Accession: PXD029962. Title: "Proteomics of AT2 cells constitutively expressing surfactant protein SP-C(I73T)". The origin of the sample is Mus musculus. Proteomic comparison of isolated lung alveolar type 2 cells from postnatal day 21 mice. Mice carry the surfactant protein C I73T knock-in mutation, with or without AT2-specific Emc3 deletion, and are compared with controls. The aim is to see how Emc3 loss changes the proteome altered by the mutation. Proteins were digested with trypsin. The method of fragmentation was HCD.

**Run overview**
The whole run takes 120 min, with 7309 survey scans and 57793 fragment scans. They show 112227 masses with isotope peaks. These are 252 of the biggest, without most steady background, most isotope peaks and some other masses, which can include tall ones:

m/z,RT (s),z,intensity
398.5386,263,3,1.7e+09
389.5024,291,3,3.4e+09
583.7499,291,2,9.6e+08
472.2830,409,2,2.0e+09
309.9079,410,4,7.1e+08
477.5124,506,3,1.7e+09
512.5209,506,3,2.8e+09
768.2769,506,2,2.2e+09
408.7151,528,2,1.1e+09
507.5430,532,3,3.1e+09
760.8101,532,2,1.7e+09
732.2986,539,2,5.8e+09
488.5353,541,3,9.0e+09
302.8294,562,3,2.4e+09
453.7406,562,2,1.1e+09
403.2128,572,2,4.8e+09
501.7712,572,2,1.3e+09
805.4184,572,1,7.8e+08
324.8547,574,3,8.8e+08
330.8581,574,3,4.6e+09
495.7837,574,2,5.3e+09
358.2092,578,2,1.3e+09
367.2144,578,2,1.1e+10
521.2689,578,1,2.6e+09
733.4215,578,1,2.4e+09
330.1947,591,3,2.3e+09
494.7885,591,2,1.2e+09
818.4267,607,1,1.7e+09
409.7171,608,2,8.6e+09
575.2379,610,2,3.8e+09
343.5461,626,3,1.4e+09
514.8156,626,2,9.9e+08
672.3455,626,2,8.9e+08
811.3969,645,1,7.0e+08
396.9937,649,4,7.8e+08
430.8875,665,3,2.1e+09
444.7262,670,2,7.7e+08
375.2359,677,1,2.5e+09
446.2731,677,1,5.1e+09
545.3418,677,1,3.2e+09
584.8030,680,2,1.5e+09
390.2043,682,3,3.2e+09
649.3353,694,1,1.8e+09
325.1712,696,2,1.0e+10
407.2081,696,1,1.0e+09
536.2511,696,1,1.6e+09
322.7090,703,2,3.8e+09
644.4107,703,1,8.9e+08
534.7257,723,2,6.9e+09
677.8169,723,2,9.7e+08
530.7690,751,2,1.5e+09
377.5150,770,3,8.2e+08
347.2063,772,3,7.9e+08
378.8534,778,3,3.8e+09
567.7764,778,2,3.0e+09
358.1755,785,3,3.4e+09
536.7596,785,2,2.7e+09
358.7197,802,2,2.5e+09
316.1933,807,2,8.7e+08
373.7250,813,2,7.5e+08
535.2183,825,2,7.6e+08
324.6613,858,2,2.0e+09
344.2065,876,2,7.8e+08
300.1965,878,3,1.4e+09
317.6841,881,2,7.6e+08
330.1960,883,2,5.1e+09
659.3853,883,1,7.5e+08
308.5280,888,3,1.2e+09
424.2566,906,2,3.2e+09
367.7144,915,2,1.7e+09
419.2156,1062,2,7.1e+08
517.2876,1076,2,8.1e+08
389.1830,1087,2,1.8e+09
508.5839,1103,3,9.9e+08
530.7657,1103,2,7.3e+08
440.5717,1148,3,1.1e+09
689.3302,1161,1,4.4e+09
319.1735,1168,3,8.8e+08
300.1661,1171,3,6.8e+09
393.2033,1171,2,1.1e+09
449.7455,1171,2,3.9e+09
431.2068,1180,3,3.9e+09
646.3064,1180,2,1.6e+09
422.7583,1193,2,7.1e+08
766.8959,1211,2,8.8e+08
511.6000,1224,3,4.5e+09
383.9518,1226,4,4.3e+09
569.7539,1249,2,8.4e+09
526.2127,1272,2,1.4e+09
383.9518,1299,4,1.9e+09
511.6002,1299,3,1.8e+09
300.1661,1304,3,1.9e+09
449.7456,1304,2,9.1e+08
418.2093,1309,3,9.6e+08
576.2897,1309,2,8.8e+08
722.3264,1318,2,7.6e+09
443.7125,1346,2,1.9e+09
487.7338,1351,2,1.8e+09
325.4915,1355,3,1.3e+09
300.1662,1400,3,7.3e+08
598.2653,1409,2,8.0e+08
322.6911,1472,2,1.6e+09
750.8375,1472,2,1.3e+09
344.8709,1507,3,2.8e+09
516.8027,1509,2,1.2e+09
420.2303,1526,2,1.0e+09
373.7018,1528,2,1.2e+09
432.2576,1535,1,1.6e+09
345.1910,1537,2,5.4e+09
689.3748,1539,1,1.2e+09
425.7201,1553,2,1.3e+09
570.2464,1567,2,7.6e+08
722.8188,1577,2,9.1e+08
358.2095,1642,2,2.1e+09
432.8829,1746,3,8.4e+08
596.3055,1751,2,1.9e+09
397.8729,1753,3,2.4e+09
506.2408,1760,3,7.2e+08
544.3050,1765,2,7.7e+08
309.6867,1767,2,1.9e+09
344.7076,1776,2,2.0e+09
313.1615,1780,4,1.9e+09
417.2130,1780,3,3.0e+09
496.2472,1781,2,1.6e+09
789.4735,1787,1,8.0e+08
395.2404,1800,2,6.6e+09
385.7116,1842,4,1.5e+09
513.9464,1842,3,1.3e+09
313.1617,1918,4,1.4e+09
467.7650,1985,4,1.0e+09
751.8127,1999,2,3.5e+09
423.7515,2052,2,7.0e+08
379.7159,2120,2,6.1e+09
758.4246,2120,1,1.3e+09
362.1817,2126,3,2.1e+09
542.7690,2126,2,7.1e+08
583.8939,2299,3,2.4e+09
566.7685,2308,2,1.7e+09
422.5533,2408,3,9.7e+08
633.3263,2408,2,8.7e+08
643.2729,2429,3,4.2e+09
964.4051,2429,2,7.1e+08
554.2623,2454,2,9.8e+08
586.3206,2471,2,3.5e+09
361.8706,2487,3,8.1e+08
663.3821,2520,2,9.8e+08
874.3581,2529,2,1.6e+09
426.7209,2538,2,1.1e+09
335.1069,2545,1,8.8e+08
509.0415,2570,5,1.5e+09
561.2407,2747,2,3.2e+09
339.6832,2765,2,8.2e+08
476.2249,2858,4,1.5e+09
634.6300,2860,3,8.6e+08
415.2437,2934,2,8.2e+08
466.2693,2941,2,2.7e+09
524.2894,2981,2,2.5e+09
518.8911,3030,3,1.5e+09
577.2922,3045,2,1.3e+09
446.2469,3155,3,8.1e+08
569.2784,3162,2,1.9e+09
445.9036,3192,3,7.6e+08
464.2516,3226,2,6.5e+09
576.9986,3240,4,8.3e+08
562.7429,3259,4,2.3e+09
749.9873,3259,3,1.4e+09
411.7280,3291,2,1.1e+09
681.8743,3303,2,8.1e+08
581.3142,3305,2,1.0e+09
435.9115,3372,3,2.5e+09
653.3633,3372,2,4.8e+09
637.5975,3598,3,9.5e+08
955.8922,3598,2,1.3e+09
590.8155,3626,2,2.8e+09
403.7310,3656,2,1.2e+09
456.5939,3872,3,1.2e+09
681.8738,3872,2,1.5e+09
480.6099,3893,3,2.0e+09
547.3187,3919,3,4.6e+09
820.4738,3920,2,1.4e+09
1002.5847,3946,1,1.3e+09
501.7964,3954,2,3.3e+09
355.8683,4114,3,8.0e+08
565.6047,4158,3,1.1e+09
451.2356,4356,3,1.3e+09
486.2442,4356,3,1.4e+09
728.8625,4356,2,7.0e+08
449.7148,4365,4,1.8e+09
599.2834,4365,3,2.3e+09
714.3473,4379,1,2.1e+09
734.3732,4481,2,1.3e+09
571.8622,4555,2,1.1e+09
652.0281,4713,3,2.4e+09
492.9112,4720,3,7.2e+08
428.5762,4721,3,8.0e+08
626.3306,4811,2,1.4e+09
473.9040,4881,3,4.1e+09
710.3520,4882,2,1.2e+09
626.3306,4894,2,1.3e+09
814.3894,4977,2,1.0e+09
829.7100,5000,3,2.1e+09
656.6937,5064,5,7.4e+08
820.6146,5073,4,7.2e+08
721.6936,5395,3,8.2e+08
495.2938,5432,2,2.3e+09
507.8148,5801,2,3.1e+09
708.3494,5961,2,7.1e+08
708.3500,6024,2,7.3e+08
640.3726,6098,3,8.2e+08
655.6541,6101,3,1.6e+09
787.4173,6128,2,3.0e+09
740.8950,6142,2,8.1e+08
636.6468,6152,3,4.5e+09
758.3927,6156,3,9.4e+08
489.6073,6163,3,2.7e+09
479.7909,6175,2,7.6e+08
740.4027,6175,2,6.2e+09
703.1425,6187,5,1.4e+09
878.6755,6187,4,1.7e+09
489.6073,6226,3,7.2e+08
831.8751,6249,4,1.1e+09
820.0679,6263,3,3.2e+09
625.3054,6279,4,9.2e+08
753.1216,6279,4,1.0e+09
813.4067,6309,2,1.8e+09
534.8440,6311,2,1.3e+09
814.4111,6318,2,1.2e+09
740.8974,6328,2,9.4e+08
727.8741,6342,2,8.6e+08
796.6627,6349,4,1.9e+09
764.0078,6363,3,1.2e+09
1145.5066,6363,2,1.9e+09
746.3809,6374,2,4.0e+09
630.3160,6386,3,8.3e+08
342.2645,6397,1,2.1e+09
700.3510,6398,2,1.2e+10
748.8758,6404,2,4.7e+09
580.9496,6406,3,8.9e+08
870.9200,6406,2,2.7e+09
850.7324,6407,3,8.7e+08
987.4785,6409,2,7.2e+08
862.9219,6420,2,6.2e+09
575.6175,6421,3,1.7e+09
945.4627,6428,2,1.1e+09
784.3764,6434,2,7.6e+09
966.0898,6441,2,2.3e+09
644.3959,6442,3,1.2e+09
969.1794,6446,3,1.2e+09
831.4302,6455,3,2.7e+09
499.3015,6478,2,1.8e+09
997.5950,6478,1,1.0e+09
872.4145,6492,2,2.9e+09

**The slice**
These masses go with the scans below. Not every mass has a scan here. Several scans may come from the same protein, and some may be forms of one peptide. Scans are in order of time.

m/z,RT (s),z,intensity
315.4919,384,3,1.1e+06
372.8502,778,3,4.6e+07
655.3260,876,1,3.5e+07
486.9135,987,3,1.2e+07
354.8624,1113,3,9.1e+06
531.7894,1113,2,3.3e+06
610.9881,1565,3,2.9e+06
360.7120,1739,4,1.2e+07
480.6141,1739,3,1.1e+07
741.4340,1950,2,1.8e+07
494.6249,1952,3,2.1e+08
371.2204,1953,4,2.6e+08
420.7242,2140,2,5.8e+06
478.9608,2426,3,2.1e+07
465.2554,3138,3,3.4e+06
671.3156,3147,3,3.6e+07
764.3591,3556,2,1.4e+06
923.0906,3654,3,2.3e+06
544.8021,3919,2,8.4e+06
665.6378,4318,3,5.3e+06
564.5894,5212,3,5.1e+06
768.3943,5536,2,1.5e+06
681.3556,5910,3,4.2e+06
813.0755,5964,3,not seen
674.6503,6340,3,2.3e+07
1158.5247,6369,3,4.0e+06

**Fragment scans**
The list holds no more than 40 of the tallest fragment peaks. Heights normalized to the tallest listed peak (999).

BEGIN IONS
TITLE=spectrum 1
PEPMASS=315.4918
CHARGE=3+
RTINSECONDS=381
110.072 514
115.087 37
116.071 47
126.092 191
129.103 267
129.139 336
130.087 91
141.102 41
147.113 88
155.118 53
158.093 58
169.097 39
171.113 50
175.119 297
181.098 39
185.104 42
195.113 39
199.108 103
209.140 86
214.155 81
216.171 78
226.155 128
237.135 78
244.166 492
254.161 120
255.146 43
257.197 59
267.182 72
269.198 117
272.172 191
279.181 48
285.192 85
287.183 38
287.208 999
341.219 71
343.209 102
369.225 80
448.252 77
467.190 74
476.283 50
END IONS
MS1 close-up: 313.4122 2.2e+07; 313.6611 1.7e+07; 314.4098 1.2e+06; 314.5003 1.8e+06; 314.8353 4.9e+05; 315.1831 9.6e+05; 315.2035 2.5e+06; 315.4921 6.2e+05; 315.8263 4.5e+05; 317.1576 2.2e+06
Putative peptide: HVDDHPPK
Confidence in the match: 99%
Other contenders: none in contention
From: Tight junction protein 1 (Tjp1, P39447)
Peak labels: y(1) (147.113) | y(2) (244.166) | y(3) (341.219) | y(3)++ (171.113) | b(2) (237.135) | b(4) (467.190) | y(1)-H2O (129.103) | y(1)-NH3 (130.087) | y(2)-H2O (226.155) | a(2) (209.140) | immonium H (110.072)

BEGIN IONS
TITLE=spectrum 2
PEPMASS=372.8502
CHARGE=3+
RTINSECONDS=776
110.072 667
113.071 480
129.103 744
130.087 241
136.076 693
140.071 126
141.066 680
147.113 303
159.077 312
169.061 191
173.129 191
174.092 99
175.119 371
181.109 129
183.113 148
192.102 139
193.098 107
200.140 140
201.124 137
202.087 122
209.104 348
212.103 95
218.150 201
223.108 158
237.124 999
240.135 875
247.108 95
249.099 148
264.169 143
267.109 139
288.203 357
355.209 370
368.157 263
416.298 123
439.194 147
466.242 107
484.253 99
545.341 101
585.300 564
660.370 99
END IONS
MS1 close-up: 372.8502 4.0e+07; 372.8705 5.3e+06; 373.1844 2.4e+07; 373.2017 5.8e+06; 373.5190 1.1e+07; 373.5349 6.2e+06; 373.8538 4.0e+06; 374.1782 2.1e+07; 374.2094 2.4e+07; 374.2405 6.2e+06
Putative peptide: D[Dehydrated]AVTYTEHAK
Confidence in the match: 80%
Other contenders: DAVT[Dehydrated]YTEHAK (5%)
The site of the modification is ambiguous.
From: Histone H4 (H4c1, P62806)
Peak labels, taking the likeliest candidate: y(1) (147.113) | y(2) (218.150) | y(3) (355.209) | y(4) (484.253) | y(5) (585.300) | b(2) (169.061) | y(1)-H2O (129.103) | y(1)-NH3 (130.087) | y(2)-H2O (200.140) | y(2)-NH3 (201.124) | y(4)-H2O (466.242) | a(2) (141.066) | a(3) (240.135) | int HA-CO (181.109) | int HA (209.104) | int EH-H2O (249.099) | int EH (267.109) | int TEH (368.157) | int TEHA (439.194) | immonium H (110.072) | immonium Y (136.076)

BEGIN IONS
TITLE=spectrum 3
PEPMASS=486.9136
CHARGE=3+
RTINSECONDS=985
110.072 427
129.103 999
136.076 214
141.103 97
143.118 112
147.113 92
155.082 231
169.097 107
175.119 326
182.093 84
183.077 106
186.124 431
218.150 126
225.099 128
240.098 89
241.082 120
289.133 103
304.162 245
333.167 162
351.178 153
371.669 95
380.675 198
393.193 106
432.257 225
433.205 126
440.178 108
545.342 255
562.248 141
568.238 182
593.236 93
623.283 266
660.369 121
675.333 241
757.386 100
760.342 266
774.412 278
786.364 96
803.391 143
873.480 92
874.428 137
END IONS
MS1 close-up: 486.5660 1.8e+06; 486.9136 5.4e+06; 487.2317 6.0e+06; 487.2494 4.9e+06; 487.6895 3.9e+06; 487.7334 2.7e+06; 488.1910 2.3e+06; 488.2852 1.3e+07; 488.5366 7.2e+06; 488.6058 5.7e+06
Putative peptide: QAEEQVNDLKER
Confidence in the match: 99%
Other contenders: none in contention
From: Nucleoprotein TPR (Tpr, F6ZDS4)
Peak labels: y(1) (175.119) | y(2) (304.162) | y(3) (432.257) | y(4) (545.342) | y(5) (660.369) | y(6) (774.412) | y(7) (873.480) | y(6)-NH3 (757.386) | b(2)-H2O (182.093) | b(2)-NH3 (183.077) | b(4)-H2O (440.178) | b(5)-H2O (568.238)

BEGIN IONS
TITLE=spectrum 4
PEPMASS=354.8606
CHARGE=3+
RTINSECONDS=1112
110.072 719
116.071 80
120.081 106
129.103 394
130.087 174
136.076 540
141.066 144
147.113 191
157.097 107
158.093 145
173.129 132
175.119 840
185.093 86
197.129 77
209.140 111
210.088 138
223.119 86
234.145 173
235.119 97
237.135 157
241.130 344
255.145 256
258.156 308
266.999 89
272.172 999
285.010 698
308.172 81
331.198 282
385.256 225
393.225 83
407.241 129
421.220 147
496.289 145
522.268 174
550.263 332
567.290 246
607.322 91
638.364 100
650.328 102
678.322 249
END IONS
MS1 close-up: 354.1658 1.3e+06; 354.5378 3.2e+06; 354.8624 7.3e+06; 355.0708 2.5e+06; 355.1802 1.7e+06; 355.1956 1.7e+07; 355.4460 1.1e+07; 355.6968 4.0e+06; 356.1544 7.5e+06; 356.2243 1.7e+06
Putative peptide: TRYEQLPR
Confidence in the match: 90%
Other contenders: none in contention
From: Tight junction protein 1 (Tjp1, P39447)
Peak labels: y(1) (175.119) | y(2) (272.172) | y(3) (385.256) | b(2) (258.156) | b(3) (421.220) | b(4) (550.263) | b(5) (678.322) | y(1)-NH3 (158.093) | y(2)-NH3 (255.145) | y(4)-NH3 (496.289) | b(2)-NH3 (241.130) | a(3) (393.225) | a(4) (522.268) | a(5) (650.328) | immonium Y (136.076)

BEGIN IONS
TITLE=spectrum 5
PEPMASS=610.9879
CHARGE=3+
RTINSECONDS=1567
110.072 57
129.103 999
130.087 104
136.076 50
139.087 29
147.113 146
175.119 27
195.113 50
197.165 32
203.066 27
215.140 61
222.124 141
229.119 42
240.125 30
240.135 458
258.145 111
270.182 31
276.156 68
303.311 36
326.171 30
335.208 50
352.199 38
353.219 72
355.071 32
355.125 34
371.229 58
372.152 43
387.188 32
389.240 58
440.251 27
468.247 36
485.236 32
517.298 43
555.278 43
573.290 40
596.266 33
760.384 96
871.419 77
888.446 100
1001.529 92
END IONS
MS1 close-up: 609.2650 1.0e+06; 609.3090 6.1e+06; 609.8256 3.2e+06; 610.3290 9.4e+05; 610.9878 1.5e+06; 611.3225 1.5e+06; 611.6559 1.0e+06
Putative peptide: EKIDSEKLQNEQLEK
Confidence in the match: 99%
Other contenders: none in contention
From: Nucleoprotein TPR (Tpr, F6ZDS4)
Peak labels: y(1) (147.113) | y(2) (276.156) | y(3) (389.240) | y(4) (517.298) | y(6) (760.384) | y(7) (888.446) | y(8) (1001.529) | b(2) (258.145) | b(3) (371.229) | b(5) (573.290) | y(1)-H2O (129.103) | y(1)-NH3 (130.087) | y(7)-NH3 (871.419) | b(2)-H2O (240.135) | b(3)-H2O (353.219) | b(4)-H2O (468.247) | b(5)-H2O (555.278) | int DS (203.066) | int ID (229.119) | int QNE (372.152) | int LQNE (485.236)

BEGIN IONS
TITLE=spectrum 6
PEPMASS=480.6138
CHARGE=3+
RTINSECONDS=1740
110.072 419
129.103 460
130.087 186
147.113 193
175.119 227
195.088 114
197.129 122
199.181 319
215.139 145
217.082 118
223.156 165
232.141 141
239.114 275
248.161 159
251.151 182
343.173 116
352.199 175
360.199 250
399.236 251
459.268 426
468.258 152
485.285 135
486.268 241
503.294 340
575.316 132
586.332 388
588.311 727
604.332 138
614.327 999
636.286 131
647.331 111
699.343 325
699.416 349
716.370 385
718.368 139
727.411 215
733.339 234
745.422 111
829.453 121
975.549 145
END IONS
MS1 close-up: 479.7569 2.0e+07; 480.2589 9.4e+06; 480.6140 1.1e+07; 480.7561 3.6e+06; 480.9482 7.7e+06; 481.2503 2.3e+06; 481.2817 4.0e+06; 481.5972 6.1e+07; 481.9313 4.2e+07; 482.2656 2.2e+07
Putative peptide: ITHLSGVKDQLTK
Confidence in the match: 99%
Other contenders: none in contention
From: Nucleoprotein TPR (Tpr, F6ZDS4)
Peak labels: y(1) (147.113) | y(2) (248.161) | y(5) (604.332) | y(9) (975.549) | b(2) (215.139) | b(3) (352.199) | y(1)-H2O (129.103) | y(1)-NH3 (130.087) | b(2)-H2O (197.129) | immonium H (110.072)
Probable co-eluting peptide: RLESQLQEVQGR (3+), giving y(1) (175.119) | y(2) (232.141) | y(3) (360.199) | b(3) (399.236) | y(4) (459.268) | b(4) (486.268) | y(5) (588.311) | b(5) (614.327) | y(6) (716.370) | b(6) (727.411) | y(7) (829.453)

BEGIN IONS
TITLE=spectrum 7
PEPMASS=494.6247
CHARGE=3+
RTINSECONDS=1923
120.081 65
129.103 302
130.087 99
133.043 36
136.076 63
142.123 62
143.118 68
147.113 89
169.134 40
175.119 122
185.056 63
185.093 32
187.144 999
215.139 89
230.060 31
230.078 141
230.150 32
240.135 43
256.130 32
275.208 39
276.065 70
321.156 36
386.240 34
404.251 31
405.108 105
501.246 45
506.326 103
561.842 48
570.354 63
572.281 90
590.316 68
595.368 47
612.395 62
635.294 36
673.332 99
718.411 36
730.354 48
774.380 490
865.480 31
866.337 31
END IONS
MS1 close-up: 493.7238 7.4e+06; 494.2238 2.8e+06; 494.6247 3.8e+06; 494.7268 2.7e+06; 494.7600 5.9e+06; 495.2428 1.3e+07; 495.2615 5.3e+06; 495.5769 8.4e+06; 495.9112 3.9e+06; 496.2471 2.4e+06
Putative peptide: DNIQGITKPAIRR
Confidence in the match: 90%
Other contenders: none in contention
From: Histone H4 (H4c1, P62806)
Peak labels: y(1) (175.119) | y(5) (612.395) | y(9)++ (506.326) | y(10)++ (570.354) | b(2) (230.078) | y(5)-NH3 (595.368) | y(10)-NH3++ (561.842)

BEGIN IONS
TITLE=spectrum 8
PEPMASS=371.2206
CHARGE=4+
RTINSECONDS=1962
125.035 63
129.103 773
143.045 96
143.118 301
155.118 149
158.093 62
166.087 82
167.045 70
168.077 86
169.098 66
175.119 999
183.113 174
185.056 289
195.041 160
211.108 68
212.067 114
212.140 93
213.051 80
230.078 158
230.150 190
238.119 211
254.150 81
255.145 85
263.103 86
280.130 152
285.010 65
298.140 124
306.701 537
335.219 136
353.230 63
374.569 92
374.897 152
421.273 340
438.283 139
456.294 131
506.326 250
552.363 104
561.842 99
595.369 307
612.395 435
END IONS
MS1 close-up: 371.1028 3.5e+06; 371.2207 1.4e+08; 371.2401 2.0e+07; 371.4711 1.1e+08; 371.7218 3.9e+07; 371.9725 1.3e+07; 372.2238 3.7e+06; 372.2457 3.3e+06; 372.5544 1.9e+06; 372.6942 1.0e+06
Same neutral mass as scan 7, in a different charge state. Shared peaks include scan 7's b(2), y(1), y(5) and y(9)++.
Putative peptide: DNIQGITKPAIRR
Confidence in the match: 90%
Other contenders: none in contention
From: Histone H4 (H4c1, P62806)
Peak labels: y(1) (175.119) | y(5) (612.395) | y(5)++ (306.701) | y(7)++ (421.273) | y(9)++ (506.326) | b(2) (230.078) | y(1)-NH3 (158.093) | y(5)-NH3 (595.369) | y(10)-NH3++ (561.842) | b(2)-H2O (212.067) | b(2)-NH3 (213.051) | int PA (169.098) | int TK-H2O (212.140) | int TK (230.150) | int PAIR (438.283)

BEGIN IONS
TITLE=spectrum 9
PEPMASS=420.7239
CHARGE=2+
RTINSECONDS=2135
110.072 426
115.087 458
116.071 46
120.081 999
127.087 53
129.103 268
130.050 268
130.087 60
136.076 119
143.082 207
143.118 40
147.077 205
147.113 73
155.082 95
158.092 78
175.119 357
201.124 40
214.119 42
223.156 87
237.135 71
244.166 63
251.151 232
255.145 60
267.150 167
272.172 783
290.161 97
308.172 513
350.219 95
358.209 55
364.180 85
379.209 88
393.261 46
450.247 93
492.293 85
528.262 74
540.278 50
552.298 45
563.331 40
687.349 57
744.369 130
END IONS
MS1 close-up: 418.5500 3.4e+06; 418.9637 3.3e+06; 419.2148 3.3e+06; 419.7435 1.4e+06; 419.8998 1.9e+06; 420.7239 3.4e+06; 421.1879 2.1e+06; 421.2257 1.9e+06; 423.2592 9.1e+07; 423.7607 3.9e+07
Putative peptide: AAAVHLMQ
Confidence in the match: 99%
Other contenders: none in contention
From: Tetratricopeptide repeat protein 38 (Ttc38, A3KMP2)
Peak labels: y(1) (147.077) | y(4) (528.262) | b(2) (143.082) | b(3) (214.119) | b(5) (450.247) | b(6) (563.331) | y(1)-NH3 (130.050) | a(2) (115.087) | int AVH (308.172) | int VHL (350.219) | int AAVH (379.209) | immonium H (110.072)

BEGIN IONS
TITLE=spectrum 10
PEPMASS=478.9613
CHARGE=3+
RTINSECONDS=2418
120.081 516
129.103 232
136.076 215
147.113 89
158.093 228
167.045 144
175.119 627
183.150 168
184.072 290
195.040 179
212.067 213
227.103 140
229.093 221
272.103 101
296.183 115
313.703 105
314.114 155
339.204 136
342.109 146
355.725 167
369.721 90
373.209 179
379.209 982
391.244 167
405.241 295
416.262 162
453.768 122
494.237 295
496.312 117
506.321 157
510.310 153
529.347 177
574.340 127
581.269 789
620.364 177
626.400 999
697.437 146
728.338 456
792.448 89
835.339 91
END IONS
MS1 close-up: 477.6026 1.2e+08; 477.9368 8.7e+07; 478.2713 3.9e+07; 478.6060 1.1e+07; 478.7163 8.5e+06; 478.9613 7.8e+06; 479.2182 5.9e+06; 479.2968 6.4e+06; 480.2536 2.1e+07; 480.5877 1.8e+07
Putative peptide: RRPLNTAPIQLR
Confidence in the match: 99%
Other contenders: none in contention
From: Advanced glycosylation end product-specific receptor (Ager, Q62151)
Peak labels: y(1) (175.119) | y(3) (416.262) | y(4) (529.347) | y(5) (626.400) | y(5)++ (313.703) | y(6) (697.437) | b(6)++ (369.721) | b(7)++ (405.241) | b(8)++ (453.768) | b(9)++ (510.310) | b(10)++ (574.340) | y(1)-NH3 (158.093) | b(2)-NH3 (296.183) | b(4)-NH3 (506.321) | b(5)-NH3 (620.364) | b(7)-NH3 (792.448) | int PIQ (339.204)
Probable co-eluting peptide: NNFSDGFR (2+), giving b(2) (229.093) | y(3) (379.209) | y(4) (494.237) | y(5) (581.269) | y(6) (728.338)

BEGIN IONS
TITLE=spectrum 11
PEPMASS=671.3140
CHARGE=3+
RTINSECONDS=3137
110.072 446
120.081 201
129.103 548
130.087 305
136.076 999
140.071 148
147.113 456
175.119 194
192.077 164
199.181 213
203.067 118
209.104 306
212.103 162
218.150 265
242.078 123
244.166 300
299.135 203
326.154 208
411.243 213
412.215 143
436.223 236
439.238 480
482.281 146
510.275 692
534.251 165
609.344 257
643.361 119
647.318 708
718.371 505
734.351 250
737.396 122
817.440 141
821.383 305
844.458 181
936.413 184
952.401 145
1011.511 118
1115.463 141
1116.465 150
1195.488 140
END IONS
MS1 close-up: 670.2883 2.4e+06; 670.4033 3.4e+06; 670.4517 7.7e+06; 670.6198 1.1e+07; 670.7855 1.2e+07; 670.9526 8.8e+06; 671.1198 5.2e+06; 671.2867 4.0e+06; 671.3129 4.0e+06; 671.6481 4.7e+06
Putative peptide: AHPPMIAVGSDDSSPNSMAK
Confidence in the match: 99%
Other contenders: none in contention
From: Nucleoporin SEH1 (Seh1l, Q8R2U0)
Peak labels: y(1) (147.113) | y(2) (218.150) | y(4) (436.223) | y(6) (647.318) | y(7) (734.351) | y(8) (821.383) | y(9) (936.413) | y(12) (1195.488) | b(2) (209.104) | b(5) (534.251) | b(7) (718.371) | b(8) (817.440) | y(1)-H2O (129.103) | y(1)-NH3 (130.087) | int SD (203.067) | int PN (212.103) | int SPN (299.135) | int PPM (326.154) | int PPMI (439.238) | int PPMIA (510.275) | int PPMIAV (609.344) | immonium H (110.072)

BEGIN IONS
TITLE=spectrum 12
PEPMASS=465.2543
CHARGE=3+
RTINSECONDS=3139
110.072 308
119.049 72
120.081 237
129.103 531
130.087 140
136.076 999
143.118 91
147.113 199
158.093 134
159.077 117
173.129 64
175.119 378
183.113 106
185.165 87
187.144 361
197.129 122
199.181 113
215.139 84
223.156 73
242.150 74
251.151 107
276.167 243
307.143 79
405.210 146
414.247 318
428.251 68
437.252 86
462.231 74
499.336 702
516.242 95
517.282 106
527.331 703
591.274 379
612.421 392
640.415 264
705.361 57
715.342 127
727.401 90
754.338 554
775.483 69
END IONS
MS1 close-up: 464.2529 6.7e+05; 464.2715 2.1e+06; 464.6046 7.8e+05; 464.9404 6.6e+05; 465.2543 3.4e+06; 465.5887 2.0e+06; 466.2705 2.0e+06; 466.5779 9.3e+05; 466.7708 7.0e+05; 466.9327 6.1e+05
Putative peptide: RISGLIYE[Carbamidomethyl]ETR
Confidence in the match: 55%
Other contenders: RISGLIYEE[Carbamidomethyl]TR (20%)
The site of the modification is ambiguous.
From: Histone H4 (H4c1, P62806), if the peptide is right
Peak labels, taking the likeliest candidate: y(1) (175.119) | y(2) (276.167) | y(3) (405.210) | y(4) (591.274) | y(5) (754.338) | b(4) (414.247) | b(5) (527.331) | b(6) (640.415) | y(1)-NH3 (158.093) | a(5) (499.336) | a(6) (612.421) | immonium Y (136.076)

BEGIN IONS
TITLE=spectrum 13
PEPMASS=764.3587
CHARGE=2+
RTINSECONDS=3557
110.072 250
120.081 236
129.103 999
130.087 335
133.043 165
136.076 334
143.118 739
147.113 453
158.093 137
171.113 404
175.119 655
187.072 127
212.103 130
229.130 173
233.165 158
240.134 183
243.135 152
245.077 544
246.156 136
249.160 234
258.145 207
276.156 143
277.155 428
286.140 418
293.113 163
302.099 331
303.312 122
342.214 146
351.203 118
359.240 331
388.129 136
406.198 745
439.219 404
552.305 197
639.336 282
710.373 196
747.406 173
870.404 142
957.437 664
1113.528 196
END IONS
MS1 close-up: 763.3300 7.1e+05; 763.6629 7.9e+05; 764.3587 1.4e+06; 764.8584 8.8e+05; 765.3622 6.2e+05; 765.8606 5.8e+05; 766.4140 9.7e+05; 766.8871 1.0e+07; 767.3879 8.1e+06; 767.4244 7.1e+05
Putative peptide: GLDEGVSC[Carbamidomethyl]ASLYEK
Confidence in the match: 99%
Other contenders: none in contention
From: Polyamine-transporting ATPase 13A3 (Atp13a3, Q5XF89)
Peak labels: y(1) (147.113) | y(2) (276.156) | y(3) (439.219) | y(4) (552.305) | y(5) (639.336) | y(6) (710.373) | y(7) (870.404) | y(8) (957.437) | y(10) (1113.528) | b(2) (171.113) | b(3) (286.140) | y(1)-H2O (129.103) | y(1)-NH3 (130.087) | a(2) (143.118) | a(3) (258.145) | int EG (187.072) | int DE (245.077) | int LY-CO (249.160) | int LY (277.155) | int YE (293.113) | int DEG (302.099) | int LYE (406.198) | immonium C(cam) (133.043) | immonium Y (136.076)

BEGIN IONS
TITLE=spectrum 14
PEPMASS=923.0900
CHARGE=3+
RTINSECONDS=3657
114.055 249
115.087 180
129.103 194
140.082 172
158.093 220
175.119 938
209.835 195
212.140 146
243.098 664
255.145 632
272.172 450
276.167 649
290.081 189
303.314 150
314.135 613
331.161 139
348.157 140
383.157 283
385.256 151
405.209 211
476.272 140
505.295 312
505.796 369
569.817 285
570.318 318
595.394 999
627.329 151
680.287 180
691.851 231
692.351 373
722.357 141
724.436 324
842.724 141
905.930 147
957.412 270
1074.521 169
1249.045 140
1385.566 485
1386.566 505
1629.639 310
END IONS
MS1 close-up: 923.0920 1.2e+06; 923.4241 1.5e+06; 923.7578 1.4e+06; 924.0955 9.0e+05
Putative peptide: [Acetyl]-AEAC[Carbamidomethyl]EPTRPSEDEDEEREPLLPR
Confidence in the match: 99%
Other contenders: none in contention
From: Phosphatidylinositol 4-kinase type 2-beta (Pi4k2b, Q8CBQ5)
Peak labels: y(1) (175.119) | y(2) (272.172) | y(3) (385.256) | y(5) (595.394) | y(6) (724.436) | y(8)++ (505.295) | y(9)++ (569.817) | y(10)++ (627.329) | y(11)++ (691.851) | y(15)++ (905.930) | b(1) (114.055) | b(2) (243.098) | b(3) (314.135) | b(8) (957.412) | b(12) (1385.566) | b(14) (1629.639) | y(1)-NH3 (158.093) | y(2)-NH3 (255.145) | y(18)-NH3++ (1074.521) | int C[Carbamidomethyl]E (290.081) | y(8)++ isotope (505.796) | y(9)++ isotope (570.318) | y(11)++ isotope (692.351) | b(12) isotope (1386.566)

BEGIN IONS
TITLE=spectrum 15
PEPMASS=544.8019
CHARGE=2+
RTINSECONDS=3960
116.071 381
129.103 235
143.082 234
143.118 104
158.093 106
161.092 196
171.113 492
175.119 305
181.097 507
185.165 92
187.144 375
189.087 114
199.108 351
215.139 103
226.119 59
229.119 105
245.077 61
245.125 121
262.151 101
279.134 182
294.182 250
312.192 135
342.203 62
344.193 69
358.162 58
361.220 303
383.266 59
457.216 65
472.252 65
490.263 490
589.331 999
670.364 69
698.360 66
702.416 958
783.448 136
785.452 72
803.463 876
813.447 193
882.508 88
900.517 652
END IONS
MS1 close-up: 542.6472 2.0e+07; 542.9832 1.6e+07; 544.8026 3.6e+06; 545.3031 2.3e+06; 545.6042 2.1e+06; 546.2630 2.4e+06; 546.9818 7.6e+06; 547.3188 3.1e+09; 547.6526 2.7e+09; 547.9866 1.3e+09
Putative peptide: TLDEILQEK
Confidence in the match: 40%
Other contenders: none in contention
From: Cyclin-dependent kinase 11B (Cdk11b, P24788), if the peptide is right
Peak labels: b(2) (215.139) | b(7) (813.447) | y(1)-H2O (129.103) | a(2) (187.144)

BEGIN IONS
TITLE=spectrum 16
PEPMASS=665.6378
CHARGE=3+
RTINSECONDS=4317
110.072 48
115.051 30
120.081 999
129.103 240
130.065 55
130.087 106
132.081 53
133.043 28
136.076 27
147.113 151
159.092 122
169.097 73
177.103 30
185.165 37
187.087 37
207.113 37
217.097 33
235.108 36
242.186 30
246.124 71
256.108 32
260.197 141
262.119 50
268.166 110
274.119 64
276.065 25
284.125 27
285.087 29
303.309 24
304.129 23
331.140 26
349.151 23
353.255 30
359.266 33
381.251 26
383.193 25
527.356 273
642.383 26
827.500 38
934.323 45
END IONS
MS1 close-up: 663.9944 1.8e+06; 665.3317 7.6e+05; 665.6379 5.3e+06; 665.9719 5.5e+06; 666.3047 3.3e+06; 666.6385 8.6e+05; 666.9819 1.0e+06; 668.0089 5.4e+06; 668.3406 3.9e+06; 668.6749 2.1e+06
Putative peptide: GGFSWDNC[Carbamidomethyl]DEGKDPAVIK
Confidence in the match: 99%
Other contenders: none in contention
From: Ganglioside GM2 activator (Gm2a, Q60648)
Peak labels: y(1) (147.113) | y(2) (260.197) | y(3) (359.266) | y(5) (527.356) | y(6) (642.383) | y(8) (827.500) | b(2) (115.051) | b(3) (262.119) | b(4) (349.151) | y(1)-H2O (129.103) | y(1)-NH3 (130.087) | y(2)-H2O (242.186) | b(4)-H2O (331.140) | int PA (169.097) | int FS-CO (207.113) | int FS-H2O (217.097) | int FS (235.108) | int SW-CO (246.124) | int SW-H2O (256.108) | int PAV (268.166) | int SW (274.119) | int C[Carbamidomethyl]D (276.065) | int DPA (284.125) | int PAVI (381.251) | int DPAV (383.193) | immonium F (120.081) | immonium C(cam) (133.043) | immonium W (159.092)

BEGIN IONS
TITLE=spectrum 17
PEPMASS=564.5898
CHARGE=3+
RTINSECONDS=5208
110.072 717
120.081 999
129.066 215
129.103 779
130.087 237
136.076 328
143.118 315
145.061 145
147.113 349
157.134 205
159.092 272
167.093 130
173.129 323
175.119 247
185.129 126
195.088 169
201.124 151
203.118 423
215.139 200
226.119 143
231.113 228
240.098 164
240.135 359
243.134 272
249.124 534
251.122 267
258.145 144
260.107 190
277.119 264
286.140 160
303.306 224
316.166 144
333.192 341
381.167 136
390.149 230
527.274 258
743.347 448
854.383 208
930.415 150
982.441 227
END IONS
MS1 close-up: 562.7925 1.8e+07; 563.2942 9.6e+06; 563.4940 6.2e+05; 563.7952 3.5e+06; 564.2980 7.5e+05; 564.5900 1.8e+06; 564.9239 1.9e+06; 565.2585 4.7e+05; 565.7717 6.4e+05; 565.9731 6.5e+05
Putative peptide: DGLEFMQQSEGHWK
Confidence in the match: 90%
Other contenders: none in contention
From: Tetratricopeptide repeat protein 38 (Ttc38, A3KMP2)
Peak labels: y(1) (147.113) | y(2) (333.192) | y(4) (527.274) | y(6) (743.347) | b(3) (286.140) | y(1)-H2O (129.103) | y(1)-NH3 (130.087) | y(2)-NH3 (316.166) | y(7)-NH3 (854.383) | y(8)-NH3 (982.441) | a(2) (145.061) | a(3) (258.145) | int GH-CO (167.093) | int GH (195.088) | int LE-CO (215.139) | int LE (243.134) | int EF-CO (249.124) | int MQ (260.107) | int EF (277.119) | int GHW (381.167) | immonium H (110.072) | immonium F (120.081) | immonium W (159.092)

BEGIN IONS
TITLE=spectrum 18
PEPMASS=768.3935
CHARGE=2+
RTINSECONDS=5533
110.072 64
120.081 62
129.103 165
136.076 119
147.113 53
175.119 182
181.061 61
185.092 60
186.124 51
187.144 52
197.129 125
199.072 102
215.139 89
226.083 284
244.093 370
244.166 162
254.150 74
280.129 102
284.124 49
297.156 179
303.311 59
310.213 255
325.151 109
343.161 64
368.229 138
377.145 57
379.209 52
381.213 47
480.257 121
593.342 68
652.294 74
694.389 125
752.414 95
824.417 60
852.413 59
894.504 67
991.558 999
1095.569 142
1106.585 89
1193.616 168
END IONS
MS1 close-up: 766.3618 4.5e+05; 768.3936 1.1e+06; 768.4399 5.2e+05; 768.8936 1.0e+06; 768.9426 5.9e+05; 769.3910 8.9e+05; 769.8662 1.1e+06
Putative peptide: ENVSDPSLTITFGR
Confidence in the match: 99%
Other contenders: none in contention
From: Lysosome-associated membrane glycoprotein 1 (Lamp1, P11438)
Peak labels: y(1) (175.119) | y(3) (379.209) | y(4) (480.257) | y(5) (593.342) | y(6) (694.389) | y(8) (894.504) | y(9) (991.558) | y(10) (1106.585) | y(11) (1193.616) | b(2) (244.093) | b(3) (343.161) | b(2)-H2O (226.083) | b(3)-H2O (325.151) | int PS (185.092) | int LT-CO (187.144) | int LT-H2O (197.129) | int LT (215.139) | immonium F (120.081)

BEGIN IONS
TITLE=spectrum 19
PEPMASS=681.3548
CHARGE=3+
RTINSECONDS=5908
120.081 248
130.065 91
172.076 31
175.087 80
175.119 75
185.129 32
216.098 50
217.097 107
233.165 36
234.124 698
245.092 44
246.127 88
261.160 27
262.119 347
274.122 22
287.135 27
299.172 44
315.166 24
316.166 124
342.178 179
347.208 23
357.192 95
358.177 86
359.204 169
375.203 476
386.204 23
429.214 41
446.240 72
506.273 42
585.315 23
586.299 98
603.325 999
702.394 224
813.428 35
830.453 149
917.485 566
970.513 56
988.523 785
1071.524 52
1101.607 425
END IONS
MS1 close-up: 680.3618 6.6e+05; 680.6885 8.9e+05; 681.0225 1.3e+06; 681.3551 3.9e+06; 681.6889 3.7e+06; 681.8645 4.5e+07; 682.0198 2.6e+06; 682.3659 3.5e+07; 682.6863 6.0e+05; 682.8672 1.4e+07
Putative peptide: C[Carbamidomethyl]LVETLALAPHEEYIQR
Confidence in the match: 90%
Other contenders: none in contention
From: Protein O-mannosyl-transferase TMTC3 (Tmtc3, Q8BRH0)
Peak labels: y(1) (175.119) | y(8) (1071.524) | b(2) (274.122) | b(11)++ (603.325) | a(2) (246.127)

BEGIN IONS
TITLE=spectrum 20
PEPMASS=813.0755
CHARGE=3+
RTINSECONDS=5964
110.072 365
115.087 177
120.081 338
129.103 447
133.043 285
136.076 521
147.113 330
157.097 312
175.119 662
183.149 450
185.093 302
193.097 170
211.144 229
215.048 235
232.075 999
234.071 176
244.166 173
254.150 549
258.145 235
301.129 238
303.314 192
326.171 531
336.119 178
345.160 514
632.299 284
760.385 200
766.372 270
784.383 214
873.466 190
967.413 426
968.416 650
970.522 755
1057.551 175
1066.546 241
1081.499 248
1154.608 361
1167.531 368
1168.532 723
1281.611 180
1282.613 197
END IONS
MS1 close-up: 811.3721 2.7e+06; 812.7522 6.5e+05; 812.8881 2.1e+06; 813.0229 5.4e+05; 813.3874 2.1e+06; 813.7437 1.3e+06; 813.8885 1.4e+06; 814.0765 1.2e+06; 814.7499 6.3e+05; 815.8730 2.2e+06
Putative peptide: no reliable match

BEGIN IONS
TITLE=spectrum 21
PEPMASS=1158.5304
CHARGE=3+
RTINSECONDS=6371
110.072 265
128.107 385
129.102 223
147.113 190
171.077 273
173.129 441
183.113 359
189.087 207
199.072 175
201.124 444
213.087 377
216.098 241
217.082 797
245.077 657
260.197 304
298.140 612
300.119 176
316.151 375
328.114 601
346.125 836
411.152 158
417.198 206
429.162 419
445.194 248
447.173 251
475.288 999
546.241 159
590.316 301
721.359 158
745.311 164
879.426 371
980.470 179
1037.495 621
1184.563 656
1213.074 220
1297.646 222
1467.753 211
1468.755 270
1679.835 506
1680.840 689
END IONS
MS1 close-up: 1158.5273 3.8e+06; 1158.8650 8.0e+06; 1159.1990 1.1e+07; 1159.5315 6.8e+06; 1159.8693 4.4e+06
Putative peptide: VTDETSGC[Carbamidomethyl]SLTC[Carbamidomethyl]AQFHPDGLIFGTGTMDSQIK
Confidence in the match: 99%
Other contenders: none in contention
From: Pre-mRNA-processing factor 19 (Prpf19, Q99KP6)
Peak labels: y(1) (147.113) | y(2) (260.197) | y(4) (475.288) | y(5) (590.316) | y(6) (721.359) | y(8) (879.426) | y(9) (980.470) | y(10) (1037.495) | y(11) (1184.563) | y(12) (1297.646) | y(14) (1467.753) | y(16) (1679.835) | b(2) (201.124) | b(3) (316.151) | b(4) (445.194) | b(5) (546.241) | y(1)-H2O (129.102) | b(2)-H2O (183.113) | b(3)-H2O (298.140) | a(2) (173.129) | a(4) (417.198) | int TS-H2O (171.077) | int TS (189.087) | int TD-H2O (199.072) | int PD (213.087) | int SQ (216.098) | int TD (217.082) | int DE (245.077) | int TDE-H2O (328.114) | int TDE (346.125) | int TDET (447.173) | immonium H (110.072) | y(14) isotope (1468.755) | y(16) isotope (1680.840)

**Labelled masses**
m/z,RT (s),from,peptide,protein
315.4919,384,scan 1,HVDDHPPK,Tjp1
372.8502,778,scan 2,D[Dehydrated]AVTYTEHAK (site uncertain),H4c1
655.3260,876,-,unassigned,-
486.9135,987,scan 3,QAEEQVNDLKER,Tpr
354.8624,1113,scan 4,TRYEQLPR,Tjp1
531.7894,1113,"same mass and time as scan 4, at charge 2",TRYEQLPR,Tjp1
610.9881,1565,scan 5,EKIDSEKLQNEQLEK,Tpr
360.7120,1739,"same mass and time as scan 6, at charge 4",ITHLSGVKDQLTK,Tpr
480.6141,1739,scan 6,ITHLSGVKDQLTK,Tpr
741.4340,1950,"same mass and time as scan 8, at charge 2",DNIQGITKPAIRR,H4c1
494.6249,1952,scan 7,DNIQGITKPAIRR,H4c1
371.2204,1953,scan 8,DNIQGITKPAIRR,H4c1
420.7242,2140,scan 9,AAAVHLMQ,Ttc38
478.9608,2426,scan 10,RRPLNTAPIQLR,Ager
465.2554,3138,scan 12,RISGLIYE[Carbamidomethyl]ETR (uncertain),"H4c1, if the peptide is right"
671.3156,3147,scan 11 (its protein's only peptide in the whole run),AHPPMIAVGSDDSSPNSMAK,Seh1l (rests on one peptide)
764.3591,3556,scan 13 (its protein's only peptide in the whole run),GLDEGVSC[Carbamidomethyl]ASLYEK,Atp13a3 (rests on one peptide)
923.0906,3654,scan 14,[Acetyl]-AEAC[Carbamidomethyl]EPTRPSEDEDEEREPLLPR,Pi4k2b
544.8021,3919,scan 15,TLDEILQEK (only a guess),"Cdk11b, if the peptide is right"
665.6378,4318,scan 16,GGFSWDNC[Carbamidomethyl]DEGKDPAVIK,Gm2a
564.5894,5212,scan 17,DGLEFMQQSEGHWK,Ttc38
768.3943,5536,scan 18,ENVSDPSLTITFGR,Lamp1
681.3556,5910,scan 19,C[Carbamidomethyl]LVETLALAPHEEYIQR,Tmtc3
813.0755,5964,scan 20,unassigned,-
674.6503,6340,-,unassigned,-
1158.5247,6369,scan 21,VTDETSGC[Carbamidomethyl]SLTC[Carbamidomethyl]AQFHPDGLIFGTGTMDSQIK,Prpf19

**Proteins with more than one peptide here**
- Scans 1 and 4: 2 peptides of Tight junction protein 1 (Tjp1, P39447). These scans cover residues 358-365 and 1143-1150 of its 1745 residues.
- Scans 2, 7 and 8: 2 peptides of Histone H4 (H4c1, P62806). These scans cover residues 25-37 and 69-78 of its 103 residues. Scan 12 may belong here too.
- Scans 3, 5 and 6: 3 peptides of Nucleoprotein TPR (Tpr, F6ZDS4). These scans cover residues 759-773, 1017-1028 and 1634-1646 of its 2431 residues.
- Scans 9 and 17: 2 peptides of Tetratricopeptide repeat protein 38 (Ttc38, A3KMP2). These scans cover residues 228-241 and 458-465 of its 465 residues.